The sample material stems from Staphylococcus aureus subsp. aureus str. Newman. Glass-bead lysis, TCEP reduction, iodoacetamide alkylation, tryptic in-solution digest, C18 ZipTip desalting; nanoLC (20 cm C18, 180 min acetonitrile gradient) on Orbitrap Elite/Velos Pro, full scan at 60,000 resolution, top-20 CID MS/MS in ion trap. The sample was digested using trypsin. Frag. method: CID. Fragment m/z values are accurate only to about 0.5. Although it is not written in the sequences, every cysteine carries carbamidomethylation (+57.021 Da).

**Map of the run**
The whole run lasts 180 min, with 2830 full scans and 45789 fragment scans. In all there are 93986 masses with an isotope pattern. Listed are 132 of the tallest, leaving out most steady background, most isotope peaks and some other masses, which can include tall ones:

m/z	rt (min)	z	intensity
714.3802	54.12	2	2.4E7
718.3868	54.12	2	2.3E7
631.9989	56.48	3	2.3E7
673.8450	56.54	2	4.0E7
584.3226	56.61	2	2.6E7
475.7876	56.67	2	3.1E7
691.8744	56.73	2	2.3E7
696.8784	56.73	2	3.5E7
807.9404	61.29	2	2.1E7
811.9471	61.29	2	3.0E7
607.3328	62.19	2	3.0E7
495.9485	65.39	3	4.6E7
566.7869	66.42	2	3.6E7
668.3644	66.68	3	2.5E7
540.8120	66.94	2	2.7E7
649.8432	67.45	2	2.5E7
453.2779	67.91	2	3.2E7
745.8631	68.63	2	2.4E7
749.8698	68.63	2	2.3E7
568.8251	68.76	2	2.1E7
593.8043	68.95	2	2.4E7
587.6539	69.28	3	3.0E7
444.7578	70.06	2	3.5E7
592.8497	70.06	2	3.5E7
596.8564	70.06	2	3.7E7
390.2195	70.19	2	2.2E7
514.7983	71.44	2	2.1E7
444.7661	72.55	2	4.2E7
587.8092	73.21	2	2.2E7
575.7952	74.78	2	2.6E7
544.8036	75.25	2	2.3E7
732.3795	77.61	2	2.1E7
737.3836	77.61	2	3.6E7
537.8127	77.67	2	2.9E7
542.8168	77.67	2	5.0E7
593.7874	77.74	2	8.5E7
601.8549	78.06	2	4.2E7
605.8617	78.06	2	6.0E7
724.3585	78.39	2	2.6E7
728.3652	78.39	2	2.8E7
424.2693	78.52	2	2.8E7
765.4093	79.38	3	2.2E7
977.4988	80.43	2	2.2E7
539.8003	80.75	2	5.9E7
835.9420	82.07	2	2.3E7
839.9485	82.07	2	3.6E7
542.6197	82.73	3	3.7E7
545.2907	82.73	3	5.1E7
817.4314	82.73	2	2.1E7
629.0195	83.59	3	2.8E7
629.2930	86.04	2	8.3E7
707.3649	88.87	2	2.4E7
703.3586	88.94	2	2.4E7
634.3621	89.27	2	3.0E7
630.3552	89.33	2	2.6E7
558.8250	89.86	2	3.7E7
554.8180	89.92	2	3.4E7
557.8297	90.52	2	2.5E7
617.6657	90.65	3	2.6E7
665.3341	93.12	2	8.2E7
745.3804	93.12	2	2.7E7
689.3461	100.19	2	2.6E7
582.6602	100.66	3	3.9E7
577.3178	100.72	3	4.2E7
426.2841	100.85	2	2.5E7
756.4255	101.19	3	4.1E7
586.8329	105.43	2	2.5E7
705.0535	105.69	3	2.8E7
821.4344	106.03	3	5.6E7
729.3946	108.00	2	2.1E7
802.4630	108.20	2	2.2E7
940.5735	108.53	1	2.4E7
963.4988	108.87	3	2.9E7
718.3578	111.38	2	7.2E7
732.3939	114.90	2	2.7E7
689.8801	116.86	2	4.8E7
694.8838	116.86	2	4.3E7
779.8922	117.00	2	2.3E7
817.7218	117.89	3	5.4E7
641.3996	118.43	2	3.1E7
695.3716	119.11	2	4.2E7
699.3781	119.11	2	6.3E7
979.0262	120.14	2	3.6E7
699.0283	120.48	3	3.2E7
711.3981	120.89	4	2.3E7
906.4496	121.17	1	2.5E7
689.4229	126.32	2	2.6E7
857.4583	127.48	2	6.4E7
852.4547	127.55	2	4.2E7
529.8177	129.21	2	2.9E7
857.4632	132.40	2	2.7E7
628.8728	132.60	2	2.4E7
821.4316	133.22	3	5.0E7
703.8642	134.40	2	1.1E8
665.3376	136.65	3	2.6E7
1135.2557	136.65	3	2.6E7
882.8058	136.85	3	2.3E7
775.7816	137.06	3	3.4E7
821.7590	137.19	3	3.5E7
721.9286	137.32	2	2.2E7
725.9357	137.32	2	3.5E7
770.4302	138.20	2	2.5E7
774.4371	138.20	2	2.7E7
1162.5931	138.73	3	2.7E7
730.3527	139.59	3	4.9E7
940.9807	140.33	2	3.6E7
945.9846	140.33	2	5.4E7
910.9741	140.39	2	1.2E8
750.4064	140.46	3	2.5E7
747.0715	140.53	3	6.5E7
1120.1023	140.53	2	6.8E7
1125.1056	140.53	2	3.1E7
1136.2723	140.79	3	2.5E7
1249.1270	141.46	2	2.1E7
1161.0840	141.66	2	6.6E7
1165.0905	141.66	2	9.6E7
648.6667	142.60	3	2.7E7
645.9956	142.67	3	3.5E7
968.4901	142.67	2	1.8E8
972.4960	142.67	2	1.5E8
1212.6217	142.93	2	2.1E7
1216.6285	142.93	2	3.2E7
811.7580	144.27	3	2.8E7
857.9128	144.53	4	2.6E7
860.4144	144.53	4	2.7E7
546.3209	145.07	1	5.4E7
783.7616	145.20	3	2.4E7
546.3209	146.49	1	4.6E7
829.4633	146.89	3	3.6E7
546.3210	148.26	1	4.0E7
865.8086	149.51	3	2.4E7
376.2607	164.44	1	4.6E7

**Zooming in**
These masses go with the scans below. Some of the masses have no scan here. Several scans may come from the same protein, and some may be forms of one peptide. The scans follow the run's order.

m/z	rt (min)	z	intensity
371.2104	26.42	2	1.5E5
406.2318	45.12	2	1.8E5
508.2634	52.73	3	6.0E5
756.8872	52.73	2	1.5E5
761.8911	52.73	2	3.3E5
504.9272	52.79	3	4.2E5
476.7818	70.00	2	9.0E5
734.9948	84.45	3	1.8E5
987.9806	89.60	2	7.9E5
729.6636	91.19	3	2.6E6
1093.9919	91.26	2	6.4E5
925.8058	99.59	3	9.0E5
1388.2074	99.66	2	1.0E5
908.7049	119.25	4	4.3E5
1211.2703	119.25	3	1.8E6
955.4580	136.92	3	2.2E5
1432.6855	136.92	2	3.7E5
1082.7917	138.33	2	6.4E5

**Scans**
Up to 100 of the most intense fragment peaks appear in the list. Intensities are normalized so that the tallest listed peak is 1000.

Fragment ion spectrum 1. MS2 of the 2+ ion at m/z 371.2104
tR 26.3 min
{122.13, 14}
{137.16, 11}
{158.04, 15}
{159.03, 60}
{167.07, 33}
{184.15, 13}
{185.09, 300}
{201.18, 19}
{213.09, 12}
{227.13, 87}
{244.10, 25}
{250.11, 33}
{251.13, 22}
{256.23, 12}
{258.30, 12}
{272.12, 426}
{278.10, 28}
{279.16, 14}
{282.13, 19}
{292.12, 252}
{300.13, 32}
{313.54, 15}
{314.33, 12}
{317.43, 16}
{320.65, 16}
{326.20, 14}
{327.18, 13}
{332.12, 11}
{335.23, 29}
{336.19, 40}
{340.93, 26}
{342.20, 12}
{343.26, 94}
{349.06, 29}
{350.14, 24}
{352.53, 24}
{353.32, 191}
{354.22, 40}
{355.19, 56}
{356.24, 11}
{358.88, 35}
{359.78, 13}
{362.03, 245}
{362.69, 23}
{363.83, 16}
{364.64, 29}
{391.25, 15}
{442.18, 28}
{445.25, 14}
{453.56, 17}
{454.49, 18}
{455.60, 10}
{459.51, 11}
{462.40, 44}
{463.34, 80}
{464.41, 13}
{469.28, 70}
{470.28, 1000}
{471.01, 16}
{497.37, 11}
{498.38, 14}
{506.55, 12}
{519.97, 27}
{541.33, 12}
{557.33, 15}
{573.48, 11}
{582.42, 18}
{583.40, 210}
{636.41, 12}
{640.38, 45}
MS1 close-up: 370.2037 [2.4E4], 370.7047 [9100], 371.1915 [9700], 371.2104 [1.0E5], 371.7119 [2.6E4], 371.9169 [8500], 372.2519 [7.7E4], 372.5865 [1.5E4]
Best hit: TGIVADR(+10), probability 0.98
Source protein: Alkyl hydroperoxide reductase subunit F (ahpF, P66012)
Ion assignments: {"y4+": 470.28, "b3+": 272.12, "y1+": 185.09, "y5++": 292.12, "p-H2O++": 362.03, "y5+": 583.40, "a4+": 343.26, "b2+": 159.03, "y6+": 640.38, "y1-H2O+": 167.07, "y2+": 300.13, "b5+": 442.18, "a3+": 244.10}

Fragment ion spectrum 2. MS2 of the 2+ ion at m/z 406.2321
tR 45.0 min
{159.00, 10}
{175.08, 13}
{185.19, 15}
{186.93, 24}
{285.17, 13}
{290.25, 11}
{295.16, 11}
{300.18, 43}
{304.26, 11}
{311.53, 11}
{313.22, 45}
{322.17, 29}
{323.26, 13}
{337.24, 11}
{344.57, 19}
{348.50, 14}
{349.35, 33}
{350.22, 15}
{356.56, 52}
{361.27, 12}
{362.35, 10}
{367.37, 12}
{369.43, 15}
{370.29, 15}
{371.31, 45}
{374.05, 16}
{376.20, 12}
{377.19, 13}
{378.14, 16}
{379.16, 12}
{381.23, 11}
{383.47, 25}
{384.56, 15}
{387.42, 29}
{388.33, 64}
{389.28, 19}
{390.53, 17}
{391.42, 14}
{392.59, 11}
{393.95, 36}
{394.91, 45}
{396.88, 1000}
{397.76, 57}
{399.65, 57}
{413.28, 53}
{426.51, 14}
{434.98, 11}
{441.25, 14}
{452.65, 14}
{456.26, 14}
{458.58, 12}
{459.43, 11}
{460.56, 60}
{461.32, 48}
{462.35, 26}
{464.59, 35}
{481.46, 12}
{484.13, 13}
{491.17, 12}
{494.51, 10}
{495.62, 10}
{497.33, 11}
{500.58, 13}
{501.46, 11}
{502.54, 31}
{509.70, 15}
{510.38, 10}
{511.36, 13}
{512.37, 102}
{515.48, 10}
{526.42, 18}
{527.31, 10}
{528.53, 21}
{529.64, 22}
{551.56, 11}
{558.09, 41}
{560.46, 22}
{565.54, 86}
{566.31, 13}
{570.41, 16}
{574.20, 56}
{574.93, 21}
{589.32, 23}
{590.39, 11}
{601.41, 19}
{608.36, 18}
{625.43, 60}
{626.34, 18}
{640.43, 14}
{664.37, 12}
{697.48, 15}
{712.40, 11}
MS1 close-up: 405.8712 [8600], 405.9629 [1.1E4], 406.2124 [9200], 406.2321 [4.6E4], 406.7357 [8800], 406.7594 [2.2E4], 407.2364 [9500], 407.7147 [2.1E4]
Best hit: GEIVIDR(+10), probability 0.95
Source protein: Alkyl hydroperoxide reductase subunit F (ahpF, P66012)
Ion assignments: {"p-H2O++": 396.88, "y4+ or b5+": 512.37, "y5+": 625.43, "y3+": 413.28, "y5++": 313.22, "a4+": 371.31, "y5+ iso1": 626.34}

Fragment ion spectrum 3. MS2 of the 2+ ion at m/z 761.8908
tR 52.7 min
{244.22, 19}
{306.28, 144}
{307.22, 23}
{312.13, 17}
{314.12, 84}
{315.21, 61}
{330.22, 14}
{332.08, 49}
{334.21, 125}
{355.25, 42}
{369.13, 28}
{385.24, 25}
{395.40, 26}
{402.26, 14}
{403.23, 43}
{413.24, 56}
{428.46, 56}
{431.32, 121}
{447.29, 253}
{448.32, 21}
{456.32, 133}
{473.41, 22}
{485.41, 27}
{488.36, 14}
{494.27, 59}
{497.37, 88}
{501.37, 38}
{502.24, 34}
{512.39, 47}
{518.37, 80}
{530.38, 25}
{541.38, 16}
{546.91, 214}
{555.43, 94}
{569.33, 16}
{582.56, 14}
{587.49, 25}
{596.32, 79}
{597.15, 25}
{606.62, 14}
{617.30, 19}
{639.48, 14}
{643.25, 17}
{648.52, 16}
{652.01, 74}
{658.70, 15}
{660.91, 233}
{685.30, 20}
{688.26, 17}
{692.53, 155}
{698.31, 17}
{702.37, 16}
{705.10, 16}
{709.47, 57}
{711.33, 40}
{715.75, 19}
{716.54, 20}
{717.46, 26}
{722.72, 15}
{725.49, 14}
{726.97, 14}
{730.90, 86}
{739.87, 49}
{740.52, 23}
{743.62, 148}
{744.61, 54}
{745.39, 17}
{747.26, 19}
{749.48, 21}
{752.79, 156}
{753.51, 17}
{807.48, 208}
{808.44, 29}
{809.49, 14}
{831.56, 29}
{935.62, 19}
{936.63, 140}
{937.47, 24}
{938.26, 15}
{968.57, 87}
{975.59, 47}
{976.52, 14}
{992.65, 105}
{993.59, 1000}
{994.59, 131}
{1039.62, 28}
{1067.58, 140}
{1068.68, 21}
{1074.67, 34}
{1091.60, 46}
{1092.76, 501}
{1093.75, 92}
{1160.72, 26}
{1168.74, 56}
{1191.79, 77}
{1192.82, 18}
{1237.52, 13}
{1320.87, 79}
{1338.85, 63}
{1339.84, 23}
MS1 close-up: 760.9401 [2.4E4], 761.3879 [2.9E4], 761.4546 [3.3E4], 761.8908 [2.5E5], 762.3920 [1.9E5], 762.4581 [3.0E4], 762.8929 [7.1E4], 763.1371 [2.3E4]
Best hit: TTEVVGEDHVTGIR(+10), probability 0.99
Source protein: Alkyl hydroperoxide reductase subunit F (ahpF, P66012)
Ion assignments: {"y9+": 993.59, "y10+": 1092.76, "y12++ or b13-H2O++": 660.91, "y10++": 546.91, "y7+": 807.48, "p-H2O++": 752.79, "y6+": 692.53, "y8+": 936.63, "b10+": 1067.58, "y4+": 456.32, "y9+ iso1": 994.59, "b4+": 431.32, "y5+": 555.43, "y10+ iso1": 1093.75, "y9++": 497.37, "b9+": 968.57, "b3-H2O+": 314.12, "y11+": 1191.79, "b13+": 1338.85, "b11+": 1168.74, "b4-H2O+": 413.24, "b5-H2O+": 512.39, "y9-H2O+": 975.59, "a4+": 403.23, "y3+": 355.25, "y10-H2O+": 1074.67, "y7+ iso1": 808.44, "b8+": 831.56, "a10+": 1039.62, "b5+": 530.38, "b6+": 587.49, "y8+ iso1": 937.47, "b13+ iso1": 1339.84, "b10+ iso1": 1068.68, "b7+": 716.54, "y11+ iso1": 1192.82}

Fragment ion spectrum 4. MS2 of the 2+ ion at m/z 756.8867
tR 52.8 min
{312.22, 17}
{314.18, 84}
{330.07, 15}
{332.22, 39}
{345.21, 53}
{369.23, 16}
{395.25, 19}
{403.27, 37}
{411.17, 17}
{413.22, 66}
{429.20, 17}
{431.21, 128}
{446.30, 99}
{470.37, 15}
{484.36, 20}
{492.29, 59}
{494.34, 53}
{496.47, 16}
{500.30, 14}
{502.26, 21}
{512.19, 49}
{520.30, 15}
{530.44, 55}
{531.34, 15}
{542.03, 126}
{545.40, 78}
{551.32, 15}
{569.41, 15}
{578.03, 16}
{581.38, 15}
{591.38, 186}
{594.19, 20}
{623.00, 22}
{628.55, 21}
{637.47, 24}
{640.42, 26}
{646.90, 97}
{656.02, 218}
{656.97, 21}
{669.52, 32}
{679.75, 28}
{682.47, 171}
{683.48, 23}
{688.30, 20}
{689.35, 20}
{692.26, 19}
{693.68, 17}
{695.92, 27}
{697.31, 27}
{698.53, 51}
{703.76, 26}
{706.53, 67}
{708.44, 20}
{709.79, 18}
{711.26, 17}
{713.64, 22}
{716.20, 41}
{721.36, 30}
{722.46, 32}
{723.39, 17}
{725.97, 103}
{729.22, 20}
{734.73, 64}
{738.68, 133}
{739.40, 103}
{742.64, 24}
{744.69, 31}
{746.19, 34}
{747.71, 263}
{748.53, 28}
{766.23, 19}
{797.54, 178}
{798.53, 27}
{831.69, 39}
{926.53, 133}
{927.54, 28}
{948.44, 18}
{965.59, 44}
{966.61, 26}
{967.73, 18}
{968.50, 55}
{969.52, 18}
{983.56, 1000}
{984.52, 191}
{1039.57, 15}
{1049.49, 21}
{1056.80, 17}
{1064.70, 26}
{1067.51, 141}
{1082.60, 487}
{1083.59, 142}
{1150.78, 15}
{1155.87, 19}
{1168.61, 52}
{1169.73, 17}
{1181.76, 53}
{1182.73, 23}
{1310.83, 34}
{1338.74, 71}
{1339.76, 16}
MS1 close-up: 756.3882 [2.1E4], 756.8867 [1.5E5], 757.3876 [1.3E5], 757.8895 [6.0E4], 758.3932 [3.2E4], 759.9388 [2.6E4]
Against scan 3, the neutral mass is about 10.01 Da lighter. Shared peaks include that scan's b4+, b5+, b9+, b10+, b11+ and b13+. Shifted by that mass: that scan's y3+ to 345.21, y4+ to 446.30, y5+ to 545.40, y6+ to 682.47, y7+ to 797.54.
Best hit: TTEVVGEDHVTGIR, probability 0.99
Source protein: Alkyl hydroperoxide reductase subunit F (ahpF, P66012)
Ion assignments: {"y9+": 983.56, "y10+": 1082.60, "p-H2O++": 747.71, "y12++": 656.02, "y9+ iso1": 984.52, "y11++": 591.38, "y7+": 797.54, "y6+": 682.47, "y10+ iso1": 1083.59, "b10+": 1067.51, "y8+": 926.53, "b4+": 431.21, "y10++": 542.03, "y4+": 446.30, "y12-H2O++": 646.90, "b3-H2O+": 314.18, "y5+": 545.40, "b13+": 1338.74, "y13++": 706.53, "b4-H2O+": 413.22, "y9++": 492.29, "b5+": 530.44, "b9+": 968.50, "y3+": 345.21, "y11+": 1181.76, "b11+": 1168.61, "y9-H2O+": 965.59, "b3+": 332.22, "a4+": 403.27, "y8+ iso1": 927.54, "y7+ iso1": 798.53, "y6+ iso1": 683.48, "y11+ iso1": 1182.73, "a5+": 502.26, "b10-H2O+": 1049.49, "b9+ iso1": 969.52, "b11+ iso1": 1169.73, "b13+ iso1": 1339.76, "b5+ iso1": 531.34}

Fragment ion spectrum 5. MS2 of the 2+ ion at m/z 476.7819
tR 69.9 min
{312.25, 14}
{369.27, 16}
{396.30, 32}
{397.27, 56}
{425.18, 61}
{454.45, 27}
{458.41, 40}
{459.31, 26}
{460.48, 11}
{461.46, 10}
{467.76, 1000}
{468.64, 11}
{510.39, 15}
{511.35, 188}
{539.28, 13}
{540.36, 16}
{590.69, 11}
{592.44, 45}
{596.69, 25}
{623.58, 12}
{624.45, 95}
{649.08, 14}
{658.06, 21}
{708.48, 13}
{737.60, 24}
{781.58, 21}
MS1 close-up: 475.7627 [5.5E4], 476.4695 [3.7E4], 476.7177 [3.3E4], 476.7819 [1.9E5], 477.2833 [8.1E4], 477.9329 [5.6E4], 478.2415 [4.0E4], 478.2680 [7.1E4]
Best hit: QSIIDQIK(+8), probability 0.99
Source protein: Alkyl hydroperoxide reductase subunit F (ahpF, P66012)
Ion assignments: {"p-H2O++": 467.76, "y4+": 511.35, "y5+": 624.45, "b4-NH3+": 425.18, "y3+": 396.30, "y6+": 737.60, "b7-NH3+": 781.58}

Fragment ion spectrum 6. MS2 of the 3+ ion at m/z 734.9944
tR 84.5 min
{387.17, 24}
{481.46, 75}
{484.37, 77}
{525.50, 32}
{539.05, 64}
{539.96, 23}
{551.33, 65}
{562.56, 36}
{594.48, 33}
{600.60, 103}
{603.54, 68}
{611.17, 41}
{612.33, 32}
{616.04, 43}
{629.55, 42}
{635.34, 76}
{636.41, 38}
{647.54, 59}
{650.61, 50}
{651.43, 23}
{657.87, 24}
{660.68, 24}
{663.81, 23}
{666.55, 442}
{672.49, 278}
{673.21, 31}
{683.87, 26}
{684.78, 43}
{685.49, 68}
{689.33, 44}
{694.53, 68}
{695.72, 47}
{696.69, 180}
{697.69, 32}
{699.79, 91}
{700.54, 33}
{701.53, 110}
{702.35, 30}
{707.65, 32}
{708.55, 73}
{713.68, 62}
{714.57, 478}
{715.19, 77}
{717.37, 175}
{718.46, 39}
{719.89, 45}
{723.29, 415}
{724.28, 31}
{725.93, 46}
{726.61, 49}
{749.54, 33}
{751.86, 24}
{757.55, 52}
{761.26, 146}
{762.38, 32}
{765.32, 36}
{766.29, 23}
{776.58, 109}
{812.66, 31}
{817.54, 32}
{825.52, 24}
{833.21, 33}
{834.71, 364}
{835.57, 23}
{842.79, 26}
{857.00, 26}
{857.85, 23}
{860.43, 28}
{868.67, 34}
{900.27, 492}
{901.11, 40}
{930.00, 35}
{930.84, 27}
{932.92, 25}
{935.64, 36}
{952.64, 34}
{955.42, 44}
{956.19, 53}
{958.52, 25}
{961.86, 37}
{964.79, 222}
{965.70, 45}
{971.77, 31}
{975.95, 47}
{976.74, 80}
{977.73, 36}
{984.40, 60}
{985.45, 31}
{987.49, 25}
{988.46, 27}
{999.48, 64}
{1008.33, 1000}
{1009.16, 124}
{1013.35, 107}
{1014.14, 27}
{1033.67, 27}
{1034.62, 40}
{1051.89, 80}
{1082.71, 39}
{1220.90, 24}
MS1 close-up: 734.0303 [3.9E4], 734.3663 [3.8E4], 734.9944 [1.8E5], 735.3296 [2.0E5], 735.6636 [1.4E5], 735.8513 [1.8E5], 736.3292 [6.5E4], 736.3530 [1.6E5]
Best hit: TSSEMM(ox)EWEDGKEYPVIR, probability 0.90; or TSSEM(ox)MEWEDGKEYPVIR, probability 0.10
The doubt is over which residue is modified.
Source protein: Large ribosomal subunit protein bL31B (rpmE2, A6QIW4)
Ion assignments, taking the likeliest candidate: {"y16++": 1008.33, "y14++": 900.27, "b12++": 714.57, "y13++": 834.71, "y16+++": 672.49, "y15++": 964.79, "y11++": 696.69, "y12++": 761.26, "y17+++": 701.53, "y6+": 776.58, "y14+++": 600.60, "y17++": 1051.89, "y4+": 484.37, "y5+": 647.54}

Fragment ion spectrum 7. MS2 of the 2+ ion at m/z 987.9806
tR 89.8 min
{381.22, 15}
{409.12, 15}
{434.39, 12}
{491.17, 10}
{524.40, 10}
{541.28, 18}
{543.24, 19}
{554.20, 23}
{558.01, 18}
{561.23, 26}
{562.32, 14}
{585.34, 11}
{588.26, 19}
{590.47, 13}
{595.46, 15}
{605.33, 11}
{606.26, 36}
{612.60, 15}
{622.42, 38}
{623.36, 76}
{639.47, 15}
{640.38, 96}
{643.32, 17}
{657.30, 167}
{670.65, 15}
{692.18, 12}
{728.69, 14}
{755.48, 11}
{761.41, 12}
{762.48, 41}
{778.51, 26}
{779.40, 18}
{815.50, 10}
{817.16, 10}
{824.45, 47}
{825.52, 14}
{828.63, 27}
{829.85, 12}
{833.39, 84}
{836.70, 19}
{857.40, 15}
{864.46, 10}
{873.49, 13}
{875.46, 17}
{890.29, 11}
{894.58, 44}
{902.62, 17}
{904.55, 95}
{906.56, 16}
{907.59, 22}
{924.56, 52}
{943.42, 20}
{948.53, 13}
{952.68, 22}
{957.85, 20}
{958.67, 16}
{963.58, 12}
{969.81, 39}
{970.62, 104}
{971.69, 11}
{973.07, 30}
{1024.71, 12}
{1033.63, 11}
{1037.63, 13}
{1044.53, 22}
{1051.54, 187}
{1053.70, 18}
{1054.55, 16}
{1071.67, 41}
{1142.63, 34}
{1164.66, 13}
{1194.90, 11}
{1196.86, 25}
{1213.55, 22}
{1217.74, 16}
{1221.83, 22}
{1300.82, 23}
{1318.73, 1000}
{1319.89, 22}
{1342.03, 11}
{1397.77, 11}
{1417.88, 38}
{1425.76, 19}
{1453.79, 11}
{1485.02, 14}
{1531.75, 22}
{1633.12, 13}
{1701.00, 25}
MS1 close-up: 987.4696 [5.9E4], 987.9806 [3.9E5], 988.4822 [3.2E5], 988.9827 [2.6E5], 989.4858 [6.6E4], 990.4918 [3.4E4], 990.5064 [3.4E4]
Best hit: NNNTNVPGIFAAGDVTDQK, probability 0.99
Source protein: Alkyl hydroperoxide reductase subunit F (ahpF, P66012)
Ion assignments: {"y13+": 1318.73, "y10+": 1051.54, "b6+": 657.30, "b6-NH3+": 640.38, "y9+": 904.55, "y8+": 833.39, "b9+": 924.56, "y7+": 762.48, "b10+": 1071.67, "y14+": 1417.88, "b11+": 1142.63, "b17+": 1701.00, "y13-H2O+": 1300.82, "y13+ iso1": 1319.89, "y15+": 1531.75, "b9-NH3+": 907.59, "y12+": 1221.83, "b12+": 1213.55}

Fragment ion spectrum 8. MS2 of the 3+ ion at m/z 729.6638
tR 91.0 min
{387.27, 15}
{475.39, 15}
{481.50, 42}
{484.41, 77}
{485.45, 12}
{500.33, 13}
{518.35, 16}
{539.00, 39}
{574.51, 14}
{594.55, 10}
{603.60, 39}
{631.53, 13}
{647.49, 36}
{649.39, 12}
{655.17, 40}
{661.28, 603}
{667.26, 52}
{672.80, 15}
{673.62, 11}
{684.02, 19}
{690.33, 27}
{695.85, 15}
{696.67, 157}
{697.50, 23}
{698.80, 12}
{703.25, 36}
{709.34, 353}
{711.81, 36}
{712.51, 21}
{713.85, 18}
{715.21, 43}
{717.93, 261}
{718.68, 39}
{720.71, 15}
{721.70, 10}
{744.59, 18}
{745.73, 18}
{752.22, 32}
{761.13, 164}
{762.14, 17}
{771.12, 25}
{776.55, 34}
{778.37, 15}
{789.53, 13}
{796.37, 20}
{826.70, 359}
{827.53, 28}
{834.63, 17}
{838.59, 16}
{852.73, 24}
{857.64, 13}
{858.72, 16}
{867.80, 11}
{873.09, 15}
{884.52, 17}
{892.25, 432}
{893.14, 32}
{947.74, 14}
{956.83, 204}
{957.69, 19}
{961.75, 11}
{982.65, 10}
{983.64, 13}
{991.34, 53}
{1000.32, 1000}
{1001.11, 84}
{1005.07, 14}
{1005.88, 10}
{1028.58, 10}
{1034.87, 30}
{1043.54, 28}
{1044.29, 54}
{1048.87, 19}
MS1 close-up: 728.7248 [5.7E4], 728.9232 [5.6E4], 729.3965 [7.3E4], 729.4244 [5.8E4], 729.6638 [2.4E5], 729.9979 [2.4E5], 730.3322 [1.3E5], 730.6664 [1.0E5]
Against scan 6, this peptide measures about 15.99 Da lighter. Shared peaks include scan 6's y4+, y5+, y6+, y11++ and y12++. Shifted by that mass, divided by the ion's charge: that scan's y13++ to 826.70, y14++ to 892.25, y15++ to 956.83, y16++ to 1000.32, y17++ to 1043.54.
Best hit: TSSEMMEWEDGKEYPVIR, probability 0.99
Source protein: Large ribosomal subunit protein bL31B (rpmE2, A6QIW4)
Ion assignments: {"y16++": 1000.32, "y14++": 892.25, "y13++": 826.70, "y15++": 956.83, "y12++": 761.13, "y11++": 696.67, "y4+": 484.41, "y8++": 481.50, "y9++": 539.00, "y10++": 603.60, "y5+": 647.49, "y6+": 776.55, "y17++": 1043.54, "b13++": 771.12, "y4+ iso1": 485.45}

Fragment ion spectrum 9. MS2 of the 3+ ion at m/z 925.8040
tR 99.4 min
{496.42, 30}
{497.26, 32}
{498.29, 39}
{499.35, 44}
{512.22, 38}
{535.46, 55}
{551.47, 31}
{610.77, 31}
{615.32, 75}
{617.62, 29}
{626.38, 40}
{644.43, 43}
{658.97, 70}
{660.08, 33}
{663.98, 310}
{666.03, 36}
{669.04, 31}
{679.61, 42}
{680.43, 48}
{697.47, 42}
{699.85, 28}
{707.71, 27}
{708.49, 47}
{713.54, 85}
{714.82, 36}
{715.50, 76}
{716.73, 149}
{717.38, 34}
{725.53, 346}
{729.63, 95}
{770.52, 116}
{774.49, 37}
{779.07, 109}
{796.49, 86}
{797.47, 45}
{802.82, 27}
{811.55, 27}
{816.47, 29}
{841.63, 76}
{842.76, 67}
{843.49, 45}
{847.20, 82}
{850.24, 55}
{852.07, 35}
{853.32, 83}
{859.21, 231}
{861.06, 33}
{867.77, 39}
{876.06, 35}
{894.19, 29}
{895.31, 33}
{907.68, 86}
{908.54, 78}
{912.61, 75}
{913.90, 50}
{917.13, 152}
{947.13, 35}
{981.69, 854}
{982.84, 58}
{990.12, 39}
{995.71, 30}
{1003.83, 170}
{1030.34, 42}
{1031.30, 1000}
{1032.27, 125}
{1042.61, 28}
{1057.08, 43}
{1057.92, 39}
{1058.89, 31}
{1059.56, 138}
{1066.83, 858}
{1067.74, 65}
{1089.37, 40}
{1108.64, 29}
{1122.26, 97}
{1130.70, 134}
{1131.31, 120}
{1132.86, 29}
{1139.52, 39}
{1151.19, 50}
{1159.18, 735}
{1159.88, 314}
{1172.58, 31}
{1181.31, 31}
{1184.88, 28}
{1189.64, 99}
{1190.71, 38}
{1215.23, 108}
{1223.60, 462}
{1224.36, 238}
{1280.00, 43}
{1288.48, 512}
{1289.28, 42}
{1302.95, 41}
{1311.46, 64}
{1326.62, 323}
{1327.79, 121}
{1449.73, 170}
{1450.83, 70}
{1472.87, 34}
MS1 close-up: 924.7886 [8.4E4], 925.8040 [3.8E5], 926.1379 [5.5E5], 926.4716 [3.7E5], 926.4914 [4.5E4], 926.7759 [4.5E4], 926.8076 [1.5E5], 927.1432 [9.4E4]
Best hit: GEIVIDR(+10)NNNTNVPGIFAAGDVTDQK(+8), probability 0.99
Source protein: Alkyl hydroperoxide reductase subunit F (ahpF, P66012)
Ion assignments: {"b13++": 725.53, "y13+": 1326.62, "y13++": 663.98, "b16++": 859.21, "b19++": 1003.83, "b13+": 1449.73, "b13-H2O++ or b13-NH3++": 716.73, "y10+": 1059.56, "y13+ iso1": 1327.79, "y7+ or y15++": 770.52, "b8+": 907.68, "y14++ or y6+": 713.54, "y9+": 912.61, "b13+ iso1": 1450.83, "y4+": 499.35, "b5+": 512.22, "y11+": 1172.58}

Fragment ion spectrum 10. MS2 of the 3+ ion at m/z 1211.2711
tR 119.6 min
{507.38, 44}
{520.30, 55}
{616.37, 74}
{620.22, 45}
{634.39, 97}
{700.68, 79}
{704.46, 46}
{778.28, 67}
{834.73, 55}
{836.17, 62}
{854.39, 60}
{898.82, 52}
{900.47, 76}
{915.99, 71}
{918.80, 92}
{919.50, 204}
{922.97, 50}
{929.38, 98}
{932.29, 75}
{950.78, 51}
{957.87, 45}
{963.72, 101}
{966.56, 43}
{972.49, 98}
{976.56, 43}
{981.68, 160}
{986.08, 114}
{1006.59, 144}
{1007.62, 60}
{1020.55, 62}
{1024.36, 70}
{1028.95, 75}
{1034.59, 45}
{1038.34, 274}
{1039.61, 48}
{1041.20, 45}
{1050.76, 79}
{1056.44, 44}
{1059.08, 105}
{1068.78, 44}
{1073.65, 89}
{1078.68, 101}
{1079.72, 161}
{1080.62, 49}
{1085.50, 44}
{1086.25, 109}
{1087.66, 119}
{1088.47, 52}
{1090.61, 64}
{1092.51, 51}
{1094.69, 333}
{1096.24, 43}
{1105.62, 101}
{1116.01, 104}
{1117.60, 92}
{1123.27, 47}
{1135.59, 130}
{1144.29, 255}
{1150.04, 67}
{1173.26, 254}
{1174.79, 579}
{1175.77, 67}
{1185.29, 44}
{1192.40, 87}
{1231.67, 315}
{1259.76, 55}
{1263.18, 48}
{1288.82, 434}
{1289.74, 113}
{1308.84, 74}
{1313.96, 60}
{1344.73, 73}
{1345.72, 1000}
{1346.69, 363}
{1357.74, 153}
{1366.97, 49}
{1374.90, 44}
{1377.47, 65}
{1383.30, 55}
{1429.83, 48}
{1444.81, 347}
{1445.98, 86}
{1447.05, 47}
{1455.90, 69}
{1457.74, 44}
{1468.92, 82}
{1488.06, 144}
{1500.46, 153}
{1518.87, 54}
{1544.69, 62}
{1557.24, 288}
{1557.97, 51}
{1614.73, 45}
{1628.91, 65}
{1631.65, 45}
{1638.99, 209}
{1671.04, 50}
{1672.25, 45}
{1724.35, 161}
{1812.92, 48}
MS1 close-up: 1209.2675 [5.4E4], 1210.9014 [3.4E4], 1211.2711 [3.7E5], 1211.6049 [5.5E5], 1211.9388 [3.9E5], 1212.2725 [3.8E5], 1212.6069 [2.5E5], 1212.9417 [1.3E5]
Best hit: LGSTADASEFENK(+8)EPYDVLIVGGGPASGSAAIYTAR(+10), probability 0.99
Source protein: Alkyl hydroperoxide reductase subunit F (ahpF, P66012)
Ion assignments: {"y15+": 1345.72, "y12+": 1174.79, "y14+": 1288.82, "y15+ iso1": 1346.69, "y16+": 1444.81, "b20++": 1094.69, "y13+": 1231.67, "b32++": 1557.24, "b19++": 1038.34, "b21++": 1144.29, "y9+": 919.50, "b35++": 1724.35, "b18++": 981.68, "b31++": 1500.46, "y10+": 1006.59, "y14+ iso1": 1289.74, "b18-H2O++": 972.49, "b23-H2O++": 1192.40, "y16+ iso1": 1445.98, "y12+ iso1": 1175.77, "b11-H2O+": 1090.61, "y10+ iso1": 1007.62, "y4+": 520.30, "y17+": 1557.97, "y18+": 1671.04, "y6+": 704.46}

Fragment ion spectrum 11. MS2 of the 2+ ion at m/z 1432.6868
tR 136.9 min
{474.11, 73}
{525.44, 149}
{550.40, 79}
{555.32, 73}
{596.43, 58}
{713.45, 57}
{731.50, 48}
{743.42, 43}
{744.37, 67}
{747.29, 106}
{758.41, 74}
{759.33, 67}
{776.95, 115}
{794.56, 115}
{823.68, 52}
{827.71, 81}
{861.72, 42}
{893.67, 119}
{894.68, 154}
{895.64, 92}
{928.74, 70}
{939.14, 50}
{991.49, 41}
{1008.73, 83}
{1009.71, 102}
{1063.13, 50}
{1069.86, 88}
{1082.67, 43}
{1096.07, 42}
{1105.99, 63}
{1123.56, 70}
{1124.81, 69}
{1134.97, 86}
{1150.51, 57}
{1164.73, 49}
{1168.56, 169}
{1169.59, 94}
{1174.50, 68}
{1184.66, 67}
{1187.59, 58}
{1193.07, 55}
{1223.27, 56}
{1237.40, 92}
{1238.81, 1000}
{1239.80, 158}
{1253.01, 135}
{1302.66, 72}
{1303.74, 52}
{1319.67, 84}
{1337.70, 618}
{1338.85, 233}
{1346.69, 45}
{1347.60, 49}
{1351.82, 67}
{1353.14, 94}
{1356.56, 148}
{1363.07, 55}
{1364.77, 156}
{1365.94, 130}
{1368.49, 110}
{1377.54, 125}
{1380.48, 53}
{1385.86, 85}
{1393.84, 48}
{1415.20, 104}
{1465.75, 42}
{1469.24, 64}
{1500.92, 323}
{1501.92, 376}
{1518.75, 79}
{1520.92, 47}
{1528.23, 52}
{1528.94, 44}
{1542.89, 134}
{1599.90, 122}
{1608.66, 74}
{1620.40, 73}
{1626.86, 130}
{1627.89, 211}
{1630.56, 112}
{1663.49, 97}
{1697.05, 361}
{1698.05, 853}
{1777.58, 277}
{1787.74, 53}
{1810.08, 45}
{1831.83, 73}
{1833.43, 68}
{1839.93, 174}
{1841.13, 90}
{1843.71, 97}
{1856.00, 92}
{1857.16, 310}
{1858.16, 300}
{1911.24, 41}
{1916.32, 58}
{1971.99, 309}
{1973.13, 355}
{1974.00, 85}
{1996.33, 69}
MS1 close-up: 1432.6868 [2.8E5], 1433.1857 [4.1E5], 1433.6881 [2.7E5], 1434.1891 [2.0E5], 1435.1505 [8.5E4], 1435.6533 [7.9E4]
Best hit: EIFEQFVDCPVYVDNDANIAALGEK(+8), probability 0.99
Source protein: Glucokinase (glk, A0A0H3K8S3)
Ion assignments: {"y12+": 1238.81, "y13+": 1337.70, "y14+ iso1": 1501.92, "y16+": 1697.05, "y18+ iso1": 1973.13, "y14+": 1500.92, "y17+": 1857.16, "y18+": 1971.99, "y17+ iso1": 1858.16, "y13+ iso1": 1338.85, "y17-NH3+": 1839.93, "b9+": 1168.56, "y12+ iso1": 1239.80, "b11+": 1364.77, "y9+": 894.68, "y5+": 525.44, "b13+": 1626.86, "b11+ iso1": 1365.94, "y15+": 1599.90, "b7+": 893.67, "b6+": 794.56, "y24++": 1368.49, "y10+": 1009.71, "b9+ iso1": 1169.59, "y9+ iso1": 895.64, "b15+": 1856.00, "b8+": 1008.73, "y6+": 596.43, "y8+": 823.68, "b11-NH3+": 1347.60, "b11-H2O+": 1346.69, "b8-NH3+": 991.49}

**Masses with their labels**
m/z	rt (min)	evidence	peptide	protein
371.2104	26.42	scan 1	TGIVADR(+10)	ahpF
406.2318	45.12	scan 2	GEIVIDR(+10)	ahpF
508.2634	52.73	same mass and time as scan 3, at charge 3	TTEVVGEDHVTGIR(+10)	ahpF
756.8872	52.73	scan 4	TTEVVGEDHVTGIR	ahpF
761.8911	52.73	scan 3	TTEVVGEDHVTGIR(+10)	ahpF
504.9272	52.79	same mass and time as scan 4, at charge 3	TTEVVGEDHVTGIR	ahpF
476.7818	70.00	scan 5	QSIIDQIK(+8)	ahpF
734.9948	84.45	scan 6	TSSEMM(ox)EWEDGKEYPVIR (site uncertain)	rpmE2
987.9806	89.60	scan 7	NNNTNVPGIFAAGDVTDQK	ahpF
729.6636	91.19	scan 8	TSSEMMEWEDGKEYPVIR	rpmE2
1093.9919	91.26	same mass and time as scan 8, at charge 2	TSSEMMEWEDGKEYPVIR	rpmE2
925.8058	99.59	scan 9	GEIVIDR(+10)NNNTNVPGIFAAGDVTDQK(+8)	ahpF
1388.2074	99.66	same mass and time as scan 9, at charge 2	GEIVIDR(+10)NNNTNVPGIFAAGDVTDQK(+8)	ahpF
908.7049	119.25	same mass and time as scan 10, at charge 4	LGSTADASEFENK(+8)EPYDVLIVGGGPASGSAAIYTAR(+10)	ahpF
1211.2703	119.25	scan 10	LGSTADASEFENK(+8)EPYDVLIVGGGPASGSAAIYTAR(+10)	ahpF
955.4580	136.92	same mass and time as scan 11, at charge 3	EIFEQFVDCPVYVDNDANIAALGEK(+8)	glk
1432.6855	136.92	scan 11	EIFEQFVDCPVYVDNDANIAALGEK(+8)	glk
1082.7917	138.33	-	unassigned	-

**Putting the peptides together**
- Scans 1, 2, 3, 4, 5, 7, 9 and 10: 7 peptides of Alkyl hydroperoxide reductase subunit F (ahpF, P66012). These scans cover residues 104-111, 191-226, 231-237, 404-417 and 457-482 of its 507 residues.